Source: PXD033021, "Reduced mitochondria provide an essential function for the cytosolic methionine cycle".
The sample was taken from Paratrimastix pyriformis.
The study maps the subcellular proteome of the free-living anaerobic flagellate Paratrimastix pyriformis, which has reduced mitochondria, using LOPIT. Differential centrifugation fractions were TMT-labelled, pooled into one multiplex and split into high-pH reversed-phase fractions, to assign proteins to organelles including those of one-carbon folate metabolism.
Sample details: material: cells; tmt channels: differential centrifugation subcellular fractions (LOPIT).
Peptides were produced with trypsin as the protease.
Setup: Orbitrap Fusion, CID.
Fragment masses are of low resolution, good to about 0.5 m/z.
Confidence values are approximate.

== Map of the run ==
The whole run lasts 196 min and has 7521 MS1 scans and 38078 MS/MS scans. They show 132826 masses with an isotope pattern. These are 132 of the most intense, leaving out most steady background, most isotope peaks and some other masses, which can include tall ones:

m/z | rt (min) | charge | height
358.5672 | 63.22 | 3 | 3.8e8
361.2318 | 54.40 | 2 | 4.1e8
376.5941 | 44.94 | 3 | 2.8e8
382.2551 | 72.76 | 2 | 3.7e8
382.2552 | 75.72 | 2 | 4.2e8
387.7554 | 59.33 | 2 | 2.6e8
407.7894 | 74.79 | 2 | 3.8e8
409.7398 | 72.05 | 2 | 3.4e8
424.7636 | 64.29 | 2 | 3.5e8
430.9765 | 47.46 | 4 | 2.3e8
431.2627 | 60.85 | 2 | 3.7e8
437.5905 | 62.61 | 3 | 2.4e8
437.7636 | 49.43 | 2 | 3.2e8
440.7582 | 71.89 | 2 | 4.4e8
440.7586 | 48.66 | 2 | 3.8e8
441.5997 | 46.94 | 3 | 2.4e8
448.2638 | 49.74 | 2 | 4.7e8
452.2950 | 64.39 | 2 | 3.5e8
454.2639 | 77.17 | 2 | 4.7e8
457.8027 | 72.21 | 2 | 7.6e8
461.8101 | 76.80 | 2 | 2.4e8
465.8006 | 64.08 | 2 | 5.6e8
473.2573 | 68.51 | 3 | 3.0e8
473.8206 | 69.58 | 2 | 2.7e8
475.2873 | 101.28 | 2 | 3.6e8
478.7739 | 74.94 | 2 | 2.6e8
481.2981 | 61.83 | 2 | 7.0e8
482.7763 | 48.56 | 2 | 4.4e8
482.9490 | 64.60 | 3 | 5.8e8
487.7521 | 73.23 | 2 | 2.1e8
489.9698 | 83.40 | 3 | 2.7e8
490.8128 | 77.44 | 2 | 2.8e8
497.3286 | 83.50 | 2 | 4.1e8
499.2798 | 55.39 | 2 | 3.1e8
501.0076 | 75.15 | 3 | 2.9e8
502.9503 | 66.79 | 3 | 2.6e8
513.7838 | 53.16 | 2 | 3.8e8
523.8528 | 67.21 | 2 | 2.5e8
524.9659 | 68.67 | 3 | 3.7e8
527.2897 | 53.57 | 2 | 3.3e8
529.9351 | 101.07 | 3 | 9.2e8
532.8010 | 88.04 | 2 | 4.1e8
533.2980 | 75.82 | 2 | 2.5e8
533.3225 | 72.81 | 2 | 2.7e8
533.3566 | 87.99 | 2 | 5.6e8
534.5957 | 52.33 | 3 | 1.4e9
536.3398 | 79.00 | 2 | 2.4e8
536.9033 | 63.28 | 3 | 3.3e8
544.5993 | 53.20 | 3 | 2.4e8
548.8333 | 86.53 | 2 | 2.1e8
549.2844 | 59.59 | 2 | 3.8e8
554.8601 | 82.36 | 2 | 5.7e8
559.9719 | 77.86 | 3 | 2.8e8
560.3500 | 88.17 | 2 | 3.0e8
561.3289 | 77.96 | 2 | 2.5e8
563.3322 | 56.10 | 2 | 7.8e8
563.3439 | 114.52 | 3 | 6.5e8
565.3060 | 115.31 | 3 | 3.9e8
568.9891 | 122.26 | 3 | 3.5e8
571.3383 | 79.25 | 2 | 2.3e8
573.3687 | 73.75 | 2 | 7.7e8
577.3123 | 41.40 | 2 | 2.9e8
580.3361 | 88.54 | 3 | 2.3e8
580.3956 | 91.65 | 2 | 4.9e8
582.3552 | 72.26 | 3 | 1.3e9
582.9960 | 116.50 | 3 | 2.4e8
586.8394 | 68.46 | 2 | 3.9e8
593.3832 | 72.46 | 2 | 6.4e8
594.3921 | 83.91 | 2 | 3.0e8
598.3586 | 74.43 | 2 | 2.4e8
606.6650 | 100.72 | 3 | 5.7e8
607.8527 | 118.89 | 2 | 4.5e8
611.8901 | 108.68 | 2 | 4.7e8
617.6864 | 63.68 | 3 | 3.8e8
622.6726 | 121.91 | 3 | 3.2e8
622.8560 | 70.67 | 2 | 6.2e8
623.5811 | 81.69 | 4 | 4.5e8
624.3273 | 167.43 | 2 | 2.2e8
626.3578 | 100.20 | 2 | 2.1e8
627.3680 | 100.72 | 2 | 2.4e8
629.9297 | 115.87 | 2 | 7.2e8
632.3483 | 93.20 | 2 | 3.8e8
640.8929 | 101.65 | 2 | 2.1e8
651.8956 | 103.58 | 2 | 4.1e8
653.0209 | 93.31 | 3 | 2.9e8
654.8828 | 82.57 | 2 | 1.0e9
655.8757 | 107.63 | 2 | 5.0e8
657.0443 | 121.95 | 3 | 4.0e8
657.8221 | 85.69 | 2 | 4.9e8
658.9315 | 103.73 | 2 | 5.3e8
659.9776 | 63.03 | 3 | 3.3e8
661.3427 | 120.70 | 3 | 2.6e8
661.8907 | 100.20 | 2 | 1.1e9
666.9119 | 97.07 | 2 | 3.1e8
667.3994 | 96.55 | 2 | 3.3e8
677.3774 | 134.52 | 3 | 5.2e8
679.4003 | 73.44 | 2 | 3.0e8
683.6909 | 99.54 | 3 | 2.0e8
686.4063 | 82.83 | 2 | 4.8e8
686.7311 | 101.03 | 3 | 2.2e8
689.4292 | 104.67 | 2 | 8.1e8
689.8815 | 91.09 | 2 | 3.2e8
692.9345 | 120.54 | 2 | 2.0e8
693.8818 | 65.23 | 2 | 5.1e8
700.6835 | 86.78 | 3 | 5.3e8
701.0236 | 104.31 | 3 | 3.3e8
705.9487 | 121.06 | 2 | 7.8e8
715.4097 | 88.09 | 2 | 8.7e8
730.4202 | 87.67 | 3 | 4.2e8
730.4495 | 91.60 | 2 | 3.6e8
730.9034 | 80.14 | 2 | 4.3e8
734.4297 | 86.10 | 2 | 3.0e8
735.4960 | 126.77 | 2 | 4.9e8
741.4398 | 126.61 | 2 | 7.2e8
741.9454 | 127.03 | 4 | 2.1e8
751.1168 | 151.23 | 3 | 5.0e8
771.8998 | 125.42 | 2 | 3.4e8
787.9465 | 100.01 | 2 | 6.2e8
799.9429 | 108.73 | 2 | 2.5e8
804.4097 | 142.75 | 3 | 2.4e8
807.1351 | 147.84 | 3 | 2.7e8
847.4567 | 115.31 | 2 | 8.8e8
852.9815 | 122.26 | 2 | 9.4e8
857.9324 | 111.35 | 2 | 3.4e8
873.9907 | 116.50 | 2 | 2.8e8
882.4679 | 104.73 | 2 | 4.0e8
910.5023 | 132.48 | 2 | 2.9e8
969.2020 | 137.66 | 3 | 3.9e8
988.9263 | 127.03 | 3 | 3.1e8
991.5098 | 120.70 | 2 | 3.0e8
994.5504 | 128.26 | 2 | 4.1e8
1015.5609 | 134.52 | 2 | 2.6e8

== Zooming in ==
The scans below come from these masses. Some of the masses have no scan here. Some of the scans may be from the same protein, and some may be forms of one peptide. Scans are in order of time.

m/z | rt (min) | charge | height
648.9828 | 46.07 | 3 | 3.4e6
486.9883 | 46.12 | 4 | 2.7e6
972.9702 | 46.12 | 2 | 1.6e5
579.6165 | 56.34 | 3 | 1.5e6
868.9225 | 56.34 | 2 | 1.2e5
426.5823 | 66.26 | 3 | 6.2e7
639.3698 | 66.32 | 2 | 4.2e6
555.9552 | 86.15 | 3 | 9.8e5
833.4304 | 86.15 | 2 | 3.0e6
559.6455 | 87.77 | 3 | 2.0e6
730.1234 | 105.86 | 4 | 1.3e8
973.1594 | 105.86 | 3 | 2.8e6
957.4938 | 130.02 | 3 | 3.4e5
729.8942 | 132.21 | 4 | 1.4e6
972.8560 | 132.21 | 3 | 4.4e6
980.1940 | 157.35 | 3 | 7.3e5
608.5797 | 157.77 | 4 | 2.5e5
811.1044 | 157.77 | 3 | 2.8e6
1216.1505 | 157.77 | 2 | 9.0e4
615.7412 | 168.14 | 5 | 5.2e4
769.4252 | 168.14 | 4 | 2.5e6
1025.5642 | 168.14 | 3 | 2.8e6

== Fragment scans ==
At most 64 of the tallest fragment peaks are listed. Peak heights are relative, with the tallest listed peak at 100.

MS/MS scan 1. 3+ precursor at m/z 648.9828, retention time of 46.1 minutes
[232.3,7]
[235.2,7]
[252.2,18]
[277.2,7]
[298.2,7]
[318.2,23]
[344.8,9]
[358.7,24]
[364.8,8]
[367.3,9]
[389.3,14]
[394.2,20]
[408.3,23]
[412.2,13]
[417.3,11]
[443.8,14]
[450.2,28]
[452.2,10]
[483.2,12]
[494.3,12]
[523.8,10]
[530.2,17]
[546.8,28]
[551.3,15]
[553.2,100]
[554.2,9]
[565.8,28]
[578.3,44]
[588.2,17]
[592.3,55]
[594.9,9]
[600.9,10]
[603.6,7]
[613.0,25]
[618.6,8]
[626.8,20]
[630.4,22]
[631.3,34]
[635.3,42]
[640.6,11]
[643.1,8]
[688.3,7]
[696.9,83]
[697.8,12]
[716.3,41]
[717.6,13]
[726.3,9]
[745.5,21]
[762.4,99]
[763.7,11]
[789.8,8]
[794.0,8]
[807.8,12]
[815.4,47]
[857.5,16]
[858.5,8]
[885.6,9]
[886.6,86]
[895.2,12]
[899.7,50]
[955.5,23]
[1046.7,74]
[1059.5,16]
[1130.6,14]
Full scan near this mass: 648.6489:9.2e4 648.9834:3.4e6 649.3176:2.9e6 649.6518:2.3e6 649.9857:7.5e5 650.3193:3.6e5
Putative peptide: (+229.16)-HADYVAC(+57.02)HNPGYVGR
Reliability: 99%
Fragment matches: 553.2 (b3), 762.4 (y7), 696.9 (y12^2+), 1046.7 (b7), 592.3 (b8^2+), 899.7 (y8), 815.4 (b5), 716.3 (b4), 565.8 (y10^2+), 450.2 (y8^2+), 358.7 (b4^2+), 408.3 (b5^2+), 630.4 (y6-18), 745.5 (y13-18^2+ or y7-17), 530.2 (y9^2+), 857.5 (b13^2+), 1059.5 (y9), 551.3 (y5), 443.8 (b6^2+), 1130.6 (y10), 807.8 (b12^2+), 494.3 (y4), 640.6 (b9-18^2+), 523.8 (b7^2+), 554.2 (b3 iso1), 367.3 (b1), 726.3 (b11^2+), 789.8 (y14^2+), 643.1 (p-18^3+), 277.2 (b3^2+), 232.3 (y2)

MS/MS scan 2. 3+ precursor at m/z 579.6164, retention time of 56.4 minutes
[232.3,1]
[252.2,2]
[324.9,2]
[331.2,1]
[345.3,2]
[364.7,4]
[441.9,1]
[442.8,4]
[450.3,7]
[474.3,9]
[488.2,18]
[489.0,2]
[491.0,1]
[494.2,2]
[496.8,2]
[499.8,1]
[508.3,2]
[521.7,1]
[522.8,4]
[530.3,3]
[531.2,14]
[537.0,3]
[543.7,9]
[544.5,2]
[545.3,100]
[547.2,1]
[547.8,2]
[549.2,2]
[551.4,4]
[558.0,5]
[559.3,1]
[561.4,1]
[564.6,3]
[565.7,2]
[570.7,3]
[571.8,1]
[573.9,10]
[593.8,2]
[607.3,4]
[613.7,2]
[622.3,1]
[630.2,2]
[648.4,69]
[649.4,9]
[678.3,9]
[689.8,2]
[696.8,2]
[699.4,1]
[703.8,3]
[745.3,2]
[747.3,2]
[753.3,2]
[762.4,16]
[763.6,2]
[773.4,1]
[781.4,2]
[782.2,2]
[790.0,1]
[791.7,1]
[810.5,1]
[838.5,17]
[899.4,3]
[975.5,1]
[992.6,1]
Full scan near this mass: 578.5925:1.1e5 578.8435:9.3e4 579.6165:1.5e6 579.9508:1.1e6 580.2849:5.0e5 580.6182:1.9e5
Compared with scan 1, the neutral mass is about 208.10 Da lighter. Shared peaks include that scan's y4, y5, y7, y8, y8^2+ and y9^2+. Moved by the same mass, divided by the ion's charge: that scan's b5 to 607.3 (b3 here), b7 to 838.5 (b5 here), b8^2+ to 488.2 (b6^2+ here), b12^2+ to 703.8 (b10^2+ here).
Putative peptide: (+229.16)-DYVAC(+57.02)HNPGYVGR
Reliability: 99%
Fragment matches: 545.3 (b7^2+), 648.4 (y6), 488.2 (b6^2+), 838.5 (b5), 762.4 (y7), 573.9 (p-18^3+), 678.3 (b4), 649.4 (y6 iso1), 450.3 (y8^2+), 551.4 (y5), 607.3 (b3), 703.8 (b10^2+), 530.3 (y9^2+), 899.4 (y8), 494.2 (y4), 763.6 (y7 iso1)

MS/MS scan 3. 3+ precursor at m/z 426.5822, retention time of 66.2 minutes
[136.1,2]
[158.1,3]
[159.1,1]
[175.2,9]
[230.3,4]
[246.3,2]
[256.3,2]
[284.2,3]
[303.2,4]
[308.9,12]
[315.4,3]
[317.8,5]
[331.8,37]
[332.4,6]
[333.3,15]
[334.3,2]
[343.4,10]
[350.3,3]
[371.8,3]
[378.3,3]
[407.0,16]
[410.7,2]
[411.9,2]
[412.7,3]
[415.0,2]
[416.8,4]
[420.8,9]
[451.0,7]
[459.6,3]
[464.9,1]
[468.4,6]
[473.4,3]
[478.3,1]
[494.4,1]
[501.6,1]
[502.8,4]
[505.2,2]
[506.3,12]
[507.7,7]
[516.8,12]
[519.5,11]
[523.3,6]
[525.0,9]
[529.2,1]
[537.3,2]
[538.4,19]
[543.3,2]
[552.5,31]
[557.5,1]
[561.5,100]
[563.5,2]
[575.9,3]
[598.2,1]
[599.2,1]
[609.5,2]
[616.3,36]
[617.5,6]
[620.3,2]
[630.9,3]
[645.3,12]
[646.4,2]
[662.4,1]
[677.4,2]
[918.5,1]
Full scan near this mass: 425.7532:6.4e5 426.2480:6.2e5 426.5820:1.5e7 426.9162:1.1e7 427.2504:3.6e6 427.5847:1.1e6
Putative peptide: (+229.16)-LYRPWSAR
Reliability: 99%
Fragment matches: 331.8 (b3^2+), 616.3 (y5), 552.5 (b7^2+), 333.3 (y3), 308.9 (y5^2+), 516.8 (b6^2+), 506.3 (b2), 645.3 (b3-17), 519.5 (y4), 343.4 (b1), 420.8 (p-18^3+), 175.2 (y1), 617.5 (y5 iso1), 468.4 (y7^2+), 473.4 (b5^2+), 646.4 (b3-17 iso1)

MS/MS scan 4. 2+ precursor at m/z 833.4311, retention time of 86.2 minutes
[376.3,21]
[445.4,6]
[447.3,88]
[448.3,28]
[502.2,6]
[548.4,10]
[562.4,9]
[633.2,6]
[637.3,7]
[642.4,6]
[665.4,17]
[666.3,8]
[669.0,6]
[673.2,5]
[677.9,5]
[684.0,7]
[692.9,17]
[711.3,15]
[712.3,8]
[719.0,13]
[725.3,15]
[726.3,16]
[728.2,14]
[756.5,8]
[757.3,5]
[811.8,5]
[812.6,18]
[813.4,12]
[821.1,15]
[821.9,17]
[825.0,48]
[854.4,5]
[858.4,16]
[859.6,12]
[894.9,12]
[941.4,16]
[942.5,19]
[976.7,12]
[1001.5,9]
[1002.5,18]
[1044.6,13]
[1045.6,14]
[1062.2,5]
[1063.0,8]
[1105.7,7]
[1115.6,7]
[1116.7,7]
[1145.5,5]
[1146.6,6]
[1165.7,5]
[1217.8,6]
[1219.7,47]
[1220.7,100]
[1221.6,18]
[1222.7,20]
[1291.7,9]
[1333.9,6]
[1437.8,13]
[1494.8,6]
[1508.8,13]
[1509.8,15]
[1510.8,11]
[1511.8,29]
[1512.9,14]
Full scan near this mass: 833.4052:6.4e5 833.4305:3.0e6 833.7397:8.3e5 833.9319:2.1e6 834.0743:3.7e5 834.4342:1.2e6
Putative peptide: (+229.16)-SQGYFEYDAK(+229.16)
Reliability: 99%
Fragment matches: 447.3 (y2), 1219.7 (b8), 448.3 (y2 iso1), 376.3 (y1), 665.4 (b4), 941.4 (b6), 725.3 (y4), 1001.5 (y6), 562.4 (y3), 666.3 (b4 iso1), 637.3 (a4), 445.4 (b2), 502.2 (b3), 1146.6 (y7-18), 854.4 (y5)

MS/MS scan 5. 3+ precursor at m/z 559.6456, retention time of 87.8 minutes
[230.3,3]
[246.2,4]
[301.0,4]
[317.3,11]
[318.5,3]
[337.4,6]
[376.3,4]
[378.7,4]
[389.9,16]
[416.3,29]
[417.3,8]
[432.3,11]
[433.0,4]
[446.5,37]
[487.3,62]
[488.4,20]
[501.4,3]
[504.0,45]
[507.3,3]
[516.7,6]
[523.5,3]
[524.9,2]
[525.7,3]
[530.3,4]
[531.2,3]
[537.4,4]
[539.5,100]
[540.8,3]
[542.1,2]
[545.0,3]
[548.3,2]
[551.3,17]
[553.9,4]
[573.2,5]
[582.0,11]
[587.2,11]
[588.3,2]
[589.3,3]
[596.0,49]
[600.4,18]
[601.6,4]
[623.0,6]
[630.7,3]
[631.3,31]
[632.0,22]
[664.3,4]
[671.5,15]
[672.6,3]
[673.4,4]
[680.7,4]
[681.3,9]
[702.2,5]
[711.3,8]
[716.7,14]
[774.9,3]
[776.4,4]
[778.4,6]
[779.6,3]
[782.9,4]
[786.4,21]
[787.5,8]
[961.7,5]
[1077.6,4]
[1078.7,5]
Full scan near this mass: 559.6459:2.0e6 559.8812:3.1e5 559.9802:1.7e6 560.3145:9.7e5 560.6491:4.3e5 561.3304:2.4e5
Putative peptide: HIHLYNIDAIAVAAR
Reliability: 99%
Fragment matches: 539.5 (b9^2+), 487.3 (y5), 596.0 (b10^2+), 504.0 (b8^2+), 446.5 (b7^2+), 631.3 (b11^2+), 416.3 (y4), 786.4 (y8), 488.4 (y5 iso1), 600.4 (y6), 389.9 (b6^2+), 671.5 (y7), 716.7 (b13^2+), 317.3 (y3), 587.2 (b10-18^2+ or b10-17^2+), 681.3 (b12^2+), 787.5 (y8 iso1), 417.3 (y4 iso1), 778.4 (b6), 1077.6 (b9), 664.3 (b5), 601.6 (y6 iso1), 246.2 (y2), 507.3 (y10^2+), 672.6 (y7 iso1), 501.4 (b4)

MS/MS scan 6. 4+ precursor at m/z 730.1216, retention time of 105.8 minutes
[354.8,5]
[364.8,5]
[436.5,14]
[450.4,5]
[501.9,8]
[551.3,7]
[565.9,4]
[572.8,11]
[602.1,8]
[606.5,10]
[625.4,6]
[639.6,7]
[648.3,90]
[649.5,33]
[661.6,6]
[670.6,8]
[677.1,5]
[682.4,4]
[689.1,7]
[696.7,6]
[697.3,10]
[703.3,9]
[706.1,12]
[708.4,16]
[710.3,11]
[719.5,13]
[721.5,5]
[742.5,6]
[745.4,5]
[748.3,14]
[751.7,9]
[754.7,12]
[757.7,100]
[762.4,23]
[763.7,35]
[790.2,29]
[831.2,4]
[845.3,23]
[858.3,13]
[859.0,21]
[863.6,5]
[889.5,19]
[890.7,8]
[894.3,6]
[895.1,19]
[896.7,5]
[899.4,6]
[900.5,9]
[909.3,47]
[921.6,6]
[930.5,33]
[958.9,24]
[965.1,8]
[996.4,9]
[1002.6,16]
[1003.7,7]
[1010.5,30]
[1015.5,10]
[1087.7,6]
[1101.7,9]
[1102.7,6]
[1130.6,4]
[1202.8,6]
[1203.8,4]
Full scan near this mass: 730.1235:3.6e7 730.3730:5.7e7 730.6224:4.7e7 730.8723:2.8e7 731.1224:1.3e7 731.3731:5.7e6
Compared with scan 1, the neutral mass is about 972.53 Da heavier. Shared peaks include scan 1's y5, y7, y8, y8^2+, y10, y10^2+ and y14^2+. Shifted by that mass, divided by the ion's charge: scan 1's b3^2+ to 763.7 (b12^2+ here), b4^2+ to 845.3 (b13^2+ here), b6^2+ to 930.5 (b15^2+ here), b7^2+ to 1010.5 (b16^2+ here).
Putative peptide: (+229.16)-PINATYLVTHADYVAC(+57.02)HNPGYVGR
Reliability: 99%
Fragment matches: 757.7 (b18^3+), 648.3 (y6), 909.3 (y16^2+), 763.7 (b12^2+), 649.5 (y6 iso1), 930.5 (b15^2+), 1010.5 (b16^2+), 790.2 (y14^2+), 958.9 (y17^2+), 762.4 (y7), 845.3 (b13^2+), 889.5 (b6), 708.4 (b5-18), 1002.6 (b7), 858.3 (y15^2+), 719.5 (b17^3+), 706.1 (b11^2+), 754.7 (y13^2+ or b12-18^2+), 572.8 (y15^3+), 1015.5 (y18^2+), 1101.7 (b8), 670.6 (b10^2+), 890.7 (b6 iso1), 551.3 (y5), 1003.7 (b7 iso1), 899.4 (y8), 1202.8 (b9), 625.4 (b4), 1102.7 (b8 iso1), 450.4 (y8^2+), 1130.6 (y10), 565.9 (y10^2+), 1203.8 (b9 iso1)

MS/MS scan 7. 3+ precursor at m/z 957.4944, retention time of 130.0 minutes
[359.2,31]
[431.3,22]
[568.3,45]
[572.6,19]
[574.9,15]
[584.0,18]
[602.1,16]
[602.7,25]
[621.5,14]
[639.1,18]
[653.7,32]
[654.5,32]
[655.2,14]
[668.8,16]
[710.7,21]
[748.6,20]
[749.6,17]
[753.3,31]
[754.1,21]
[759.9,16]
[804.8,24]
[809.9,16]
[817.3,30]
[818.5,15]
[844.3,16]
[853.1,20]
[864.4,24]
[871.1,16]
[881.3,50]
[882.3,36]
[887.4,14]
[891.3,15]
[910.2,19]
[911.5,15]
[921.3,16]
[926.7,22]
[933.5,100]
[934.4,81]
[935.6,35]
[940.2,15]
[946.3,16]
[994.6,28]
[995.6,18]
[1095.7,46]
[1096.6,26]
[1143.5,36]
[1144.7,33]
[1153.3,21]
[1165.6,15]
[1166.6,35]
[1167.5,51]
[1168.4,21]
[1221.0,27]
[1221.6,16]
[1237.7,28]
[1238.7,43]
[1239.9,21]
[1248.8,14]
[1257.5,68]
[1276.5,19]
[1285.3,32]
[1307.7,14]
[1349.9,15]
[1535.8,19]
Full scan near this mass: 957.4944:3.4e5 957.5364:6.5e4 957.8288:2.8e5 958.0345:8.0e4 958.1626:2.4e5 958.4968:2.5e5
Putative peptide: (+229.16)-EPGSFGEPLYLDVAATIQNAHQQR
Reliability: 99%
Fragment matches: 933.5 (b7), 881.3 (y7), 1095.7 (y9), 568.3 (y4), 882.3 (y7 iso1), 1143.5 (b9), 1166.6 (y10), 753.3 (y6), 359.2 (b1), 817.3 (b13^2+), 1237.7 (y11), 994.6 (y8), 1221.0 (b21^2+), 1096.6 (y9 iso1), 864.4 (y15^2+ or y7-17), 431.3 (y3), 853.1 (b14^2+), 584.0 (y10^2+), 639.1 (y5), 921.3 (y16^2+), 668.8 (y12^2+)

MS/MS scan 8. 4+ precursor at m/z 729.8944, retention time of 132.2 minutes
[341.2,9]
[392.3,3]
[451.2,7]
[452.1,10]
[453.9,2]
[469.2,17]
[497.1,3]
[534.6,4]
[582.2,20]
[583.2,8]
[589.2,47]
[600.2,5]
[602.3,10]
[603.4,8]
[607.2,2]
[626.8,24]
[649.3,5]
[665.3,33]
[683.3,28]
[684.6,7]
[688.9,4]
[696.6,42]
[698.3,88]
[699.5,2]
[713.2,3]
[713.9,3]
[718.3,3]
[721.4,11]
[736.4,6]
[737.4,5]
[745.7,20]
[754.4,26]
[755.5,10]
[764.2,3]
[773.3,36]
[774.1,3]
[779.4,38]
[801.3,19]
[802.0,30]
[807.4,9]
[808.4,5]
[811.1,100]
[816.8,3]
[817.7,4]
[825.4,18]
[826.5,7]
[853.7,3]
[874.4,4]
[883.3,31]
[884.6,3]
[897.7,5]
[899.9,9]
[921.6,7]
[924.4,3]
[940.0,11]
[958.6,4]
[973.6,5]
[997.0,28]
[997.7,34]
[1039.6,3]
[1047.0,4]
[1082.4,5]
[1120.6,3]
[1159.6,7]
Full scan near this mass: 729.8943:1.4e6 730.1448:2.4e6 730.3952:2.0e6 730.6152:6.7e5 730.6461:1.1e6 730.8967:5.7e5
Putative peptide: (+229.16)-TK(+229.16)EPGSFGEPLYLDVAATIQNAH
Reliability: 99%
Fragment matches: 696.6 (b9^2+), 883.3 (b12^2+), 997.0 (b14^2+), 683.3 (y6), 754.4 (y7), 582.2 (y5), 801.3 (b11^2+), 825.4 (y8), 469.2 (y4), 940.0 (b13^2+), 452.1 (y4-17), 755.5 (y7 iso1), 807.4 (y8-18), 341.2 (y3), 583.2 (y5 iso1), 451.2 (y4-18), 826.5 (y8 iso1), 736.4 (y7-18), 973.6 (y18^2+), 924.4 (y9), 1039.6 (y10)

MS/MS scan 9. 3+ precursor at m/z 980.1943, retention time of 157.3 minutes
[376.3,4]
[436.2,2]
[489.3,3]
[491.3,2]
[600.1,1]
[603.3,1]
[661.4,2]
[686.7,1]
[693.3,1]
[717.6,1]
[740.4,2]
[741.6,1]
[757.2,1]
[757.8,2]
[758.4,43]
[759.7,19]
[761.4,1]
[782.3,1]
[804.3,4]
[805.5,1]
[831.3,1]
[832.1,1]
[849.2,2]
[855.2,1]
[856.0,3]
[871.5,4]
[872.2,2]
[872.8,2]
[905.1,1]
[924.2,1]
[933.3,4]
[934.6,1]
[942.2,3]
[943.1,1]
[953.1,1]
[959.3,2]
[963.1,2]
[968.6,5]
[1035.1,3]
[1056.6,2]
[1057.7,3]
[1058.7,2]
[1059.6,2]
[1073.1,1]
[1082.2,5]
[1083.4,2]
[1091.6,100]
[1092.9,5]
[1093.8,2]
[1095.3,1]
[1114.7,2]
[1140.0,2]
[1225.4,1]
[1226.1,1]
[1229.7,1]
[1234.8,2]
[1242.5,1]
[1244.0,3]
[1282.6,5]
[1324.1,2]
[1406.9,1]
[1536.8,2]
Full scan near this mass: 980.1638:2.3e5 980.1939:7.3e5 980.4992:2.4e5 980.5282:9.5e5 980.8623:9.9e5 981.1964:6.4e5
Putative peptide: (+229.16)-FLLNSPW(+3.99)TTIEAM(+15.99)EANLPGDLK(+229.16)
Reliability: 55%
Fragment matches: 1091.6 (b7), 758.4 (y5), 759.7 (b11-18^2+), 1082.2 (b17-18^2+), 1282.6 (b21^2+), 871.5 (y6), 376.3 (y1), 489.3 (y2), 942.2 (b14^2+), 661.4 (y4), 436.2 (y6^2+), 740.4 (y5-18), 741.6 (y5-18 iso1)

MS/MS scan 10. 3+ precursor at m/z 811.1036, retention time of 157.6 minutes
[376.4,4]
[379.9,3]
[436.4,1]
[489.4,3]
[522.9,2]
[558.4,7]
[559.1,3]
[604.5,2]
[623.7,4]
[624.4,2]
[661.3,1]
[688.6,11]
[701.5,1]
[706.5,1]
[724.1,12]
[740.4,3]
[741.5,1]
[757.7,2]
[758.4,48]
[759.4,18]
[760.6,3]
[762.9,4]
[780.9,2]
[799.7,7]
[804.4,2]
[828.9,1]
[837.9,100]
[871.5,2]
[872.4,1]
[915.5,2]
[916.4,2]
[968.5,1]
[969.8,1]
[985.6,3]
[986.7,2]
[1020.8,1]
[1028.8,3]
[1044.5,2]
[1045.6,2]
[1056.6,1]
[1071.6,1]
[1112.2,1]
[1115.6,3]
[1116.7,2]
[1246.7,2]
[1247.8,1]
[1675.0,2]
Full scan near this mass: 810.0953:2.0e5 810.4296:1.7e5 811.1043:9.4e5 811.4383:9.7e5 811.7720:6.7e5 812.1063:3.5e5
Putative peptide: (+229.16)-SPWTTIEAMEANLPGDLK(+229.16)
Reliability: 99%
Fragment matches: 837.9 (b13^2+), 758.4 (y5), 759.4 (y5 iso1), 724.1 (b11^2+), 688.6 (b10^2+), 558.4 (b8^2+), 623.7 (b9^2+), 376.4 (y1), 1028.8 (b17^2+), 740.4 (y5-18), 379.9 (y5^2+), 985.6 (y7), 1115.6 (b8), 489.4 (y2), 871.5 (y6), 522.9 (b7^2+), 1116.7 (b8 iso1), 986.7 (y7 iso1), 1044.5 (b7), 1246.7 (b9), 915.5 (b6), 1247.8 (b9 iso1), 872.4 (y6 iso1), 741.5 (y5-18 iso1), 1056.6 (y8)

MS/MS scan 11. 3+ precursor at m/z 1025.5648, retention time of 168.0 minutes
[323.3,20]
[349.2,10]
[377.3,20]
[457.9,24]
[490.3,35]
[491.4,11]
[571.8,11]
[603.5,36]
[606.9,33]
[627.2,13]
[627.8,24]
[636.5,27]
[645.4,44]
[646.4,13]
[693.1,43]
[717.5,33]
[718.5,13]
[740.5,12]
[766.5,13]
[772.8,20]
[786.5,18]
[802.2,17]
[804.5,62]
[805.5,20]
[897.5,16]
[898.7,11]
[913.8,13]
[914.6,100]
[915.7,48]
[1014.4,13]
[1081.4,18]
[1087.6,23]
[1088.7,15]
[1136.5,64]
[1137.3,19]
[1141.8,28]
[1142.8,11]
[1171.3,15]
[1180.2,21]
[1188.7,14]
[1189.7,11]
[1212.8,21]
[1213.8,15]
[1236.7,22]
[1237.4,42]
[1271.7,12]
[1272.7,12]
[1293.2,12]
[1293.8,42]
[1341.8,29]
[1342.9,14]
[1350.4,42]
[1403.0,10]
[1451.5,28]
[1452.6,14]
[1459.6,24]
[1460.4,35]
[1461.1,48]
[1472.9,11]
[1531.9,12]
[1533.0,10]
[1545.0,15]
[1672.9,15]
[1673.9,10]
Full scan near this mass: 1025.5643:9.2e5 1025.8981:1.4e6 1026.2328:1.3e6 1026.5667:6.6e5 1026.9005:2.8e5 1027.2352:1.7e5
Putative peptide: (+229.16)-FLLNSPWTTIEAMEANLPGDLK(+229.16)R
Reliability: 99%
Fragment matches: 914.6 (y6), 1136.5 (y18^2+), 804.5 (b5), 915.7 (y6 iso1), 645.4 (y3), 603.5 (b3), 490.3 (b2), 717.5 (b4), 606.9 (y9^2+), 1341.8 (y10), 1141.8 (y8), 457.9 (y6^2+), 1087.6 (b7 or y17^2+), 1236.7 (y20^2+), 1212.8 (y9), 772.8 (y12^2+), 377.3 (b1), 323.3 (y3^2+), 805.5 (b5 iso1), 1081.4 (b17^2+), 786.5 (b5-18), 802.2 (b12^2+), 897.5 (y6-17), 1213.8 (y9 iso1), 1672.9 (y13), 1188.7 (b8), 1342.9 (y10 iso1), 718.5 (b4 iso1), 646.4 (y3 iso1), 766.5 (b11^2+), 1531.9 (b11), 1271.7 (b9-18), 1293.2 (y21^2+), 1472.9 (y11), 1142.8 (y8 iso1), 491.4 (b2 iso1), 898.7 (y6-17 iso1), 1189.7 (b8 iso1), 1403.0 (b10), 1673.9 (y13 iso1), 1533.0 (b11 iso1), 349.2 (a1)

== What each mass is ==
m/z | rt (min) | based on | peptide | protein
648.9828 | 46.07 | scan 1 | (+229.16)-HADYVAC(+57.02)HNPGYVGR | Pyruvate:ferredoxin oxidoreductase (A0ABQ8UHW7)
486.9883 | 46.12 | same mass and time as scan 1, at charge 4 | (+229.16)-HADYVAC(+57.02)HNPGYVGR | Pyruvate:ferredoxin oxidoreductase (A0ABQ8UHW7)
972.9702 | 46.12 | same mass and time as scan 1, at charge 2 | (+229.16)-HADYVAC(+57.02)HNPGYVGR | Pyruvate:ferredoxin oxidoreductase (A0ABQ8UHW7)
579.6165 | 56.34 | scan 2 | (+229.16)-DYVAC(+57.02)HNPGYVGR | Pyruvate:ferredoxin oxidoreductase (A0ABQ8UHW7)
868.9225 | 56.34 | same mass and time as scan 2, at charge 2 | (+229.16)-DYVAC(+57.02)HNPGYVGR | Pyruvate:ferredoxin oxidoreductase (A0ABQ8UHW7)
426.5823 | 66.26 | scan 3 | (+229.16)-LYRPWSAR | Pyruvate:ferredoxin oxidoreductase (A0ABQ8UHW7)
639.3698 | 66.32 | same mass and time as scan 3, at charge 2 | (+229.16)-LYRPWSAR | Pyruvate:ferredoxin oxidoreductase (A0ABQ8UHW7)
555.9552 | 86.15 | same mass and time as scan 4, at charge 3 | (+229.16)-SQGYFEYDAK(+229.16) | Pyruvate:ferredoxin oxidoreductase (A0ABQ8UHW7)
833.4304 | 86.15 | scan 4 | (+229.16)-SQGYFEYDAK(+229.16) | Pyruvate:ferredoxin oxidoreductase (A0ABQ8UHW7)
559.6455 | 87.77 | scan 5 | HIHLYNIDAIAVAAR | Pyruvate:ferredoxin oxidoreductase (A0ABQ8UHW7)
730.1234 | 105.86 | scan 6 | (+229.16)-PINATYLVTHADYVAC(+57.02)HNPGYVGR | Pyruvate:ferredoxin oxidoreductase (A0ABQ8UHW7)
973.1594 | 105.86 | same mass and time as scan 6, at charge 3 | (+229.16)-PINATYLVTHADYVAC(+57.02)HNPGYVGR | Pyruvate:ferredoxin oxidoreductase (A0ABQ8UHW7)
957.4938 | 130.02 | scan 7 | (+229.16)-EPGSFGEPLYLDVAATIQNAHQQR | Pyruvate:ferredoxin oxidoreductase (A0ABQ8UHW7)
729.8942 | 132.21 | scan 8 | (+229.16)-TK(+229.16)EPGSFGEPLYLDVAATIQNAH | Pyruvate:ferredoxin oxidoreductase (A0ABQ8UHW7)
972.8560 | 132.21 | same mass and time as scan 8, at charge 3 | (+229.16)-TK(+229.16)EPGSFGEPLYLDVAATIQNAH | Pyruvate:ferredoxin oxidoreductase (A0ABQ8UHW7)
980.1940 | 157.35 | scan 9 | (+229.16)-FLLNSPW(+3.99)TTIEAM(+15.99)EANLPGDLK(+229.16) (uncertain) | Pyruvate:ferredoxin oxidoreductase (A0ABQ8UHW7), if the peptide is right
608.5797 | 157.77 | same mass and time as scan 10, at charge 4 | (+229.16)-SPWTTIEAMEANLPGDLK(+229.16) | Pyruvate:ferredoxin oxidoreductase (A0ABQ8UHW7)
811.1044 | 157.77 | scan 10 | (+229.16)-SPWTTIEAMEANLPGDLK(+229.16) | Pyruvate:ferredoxin oxidoreductase (A0ABQ8UHW7)
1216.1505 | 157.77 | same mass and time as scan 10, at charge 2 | (+229.16)-SPWTTIEAMEANLPGDLK(+229.16) | Pyruvate:ferredoxin oxidoreductase (A0ABQ8UHW7)
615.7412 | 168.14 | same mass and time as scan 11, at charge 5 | (+229.16)-FLLNSPWTTIEAMEANLPGDLK(+229.16)R | Pyruvate:ferredoxin oxidoreductase (A0ABQ8UHW7)
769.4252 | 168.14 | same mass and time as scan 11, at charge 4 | (+229.16)-FLLNSPWTTIEAMEANLPGDLK(+229.16)R | Pyruvate:ferredoxin oxidoreductase (A0ABQ8UHW7)
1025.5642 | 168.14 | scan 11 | (+229.16)-FLLNSPWTTIEAMEANLPGDLK(+229.16)R | Pyruvate:ferredoxin oxidoreductase (A0ABQ8UHW7)

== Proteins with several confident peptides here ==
- Scans 1, 2, 3, 4, 5, 6, 7, 8, 10 and 11: 10 peptides of Pyruvate:ferredoxin oxidoreductase (PAPYR_5359, A0ABQ8UHW7). These scans cover residues 303-310, 329-354, 447-456, 472-495, 508-530 and 536-550 of its 1200 residues. Scan 9 may belong here too.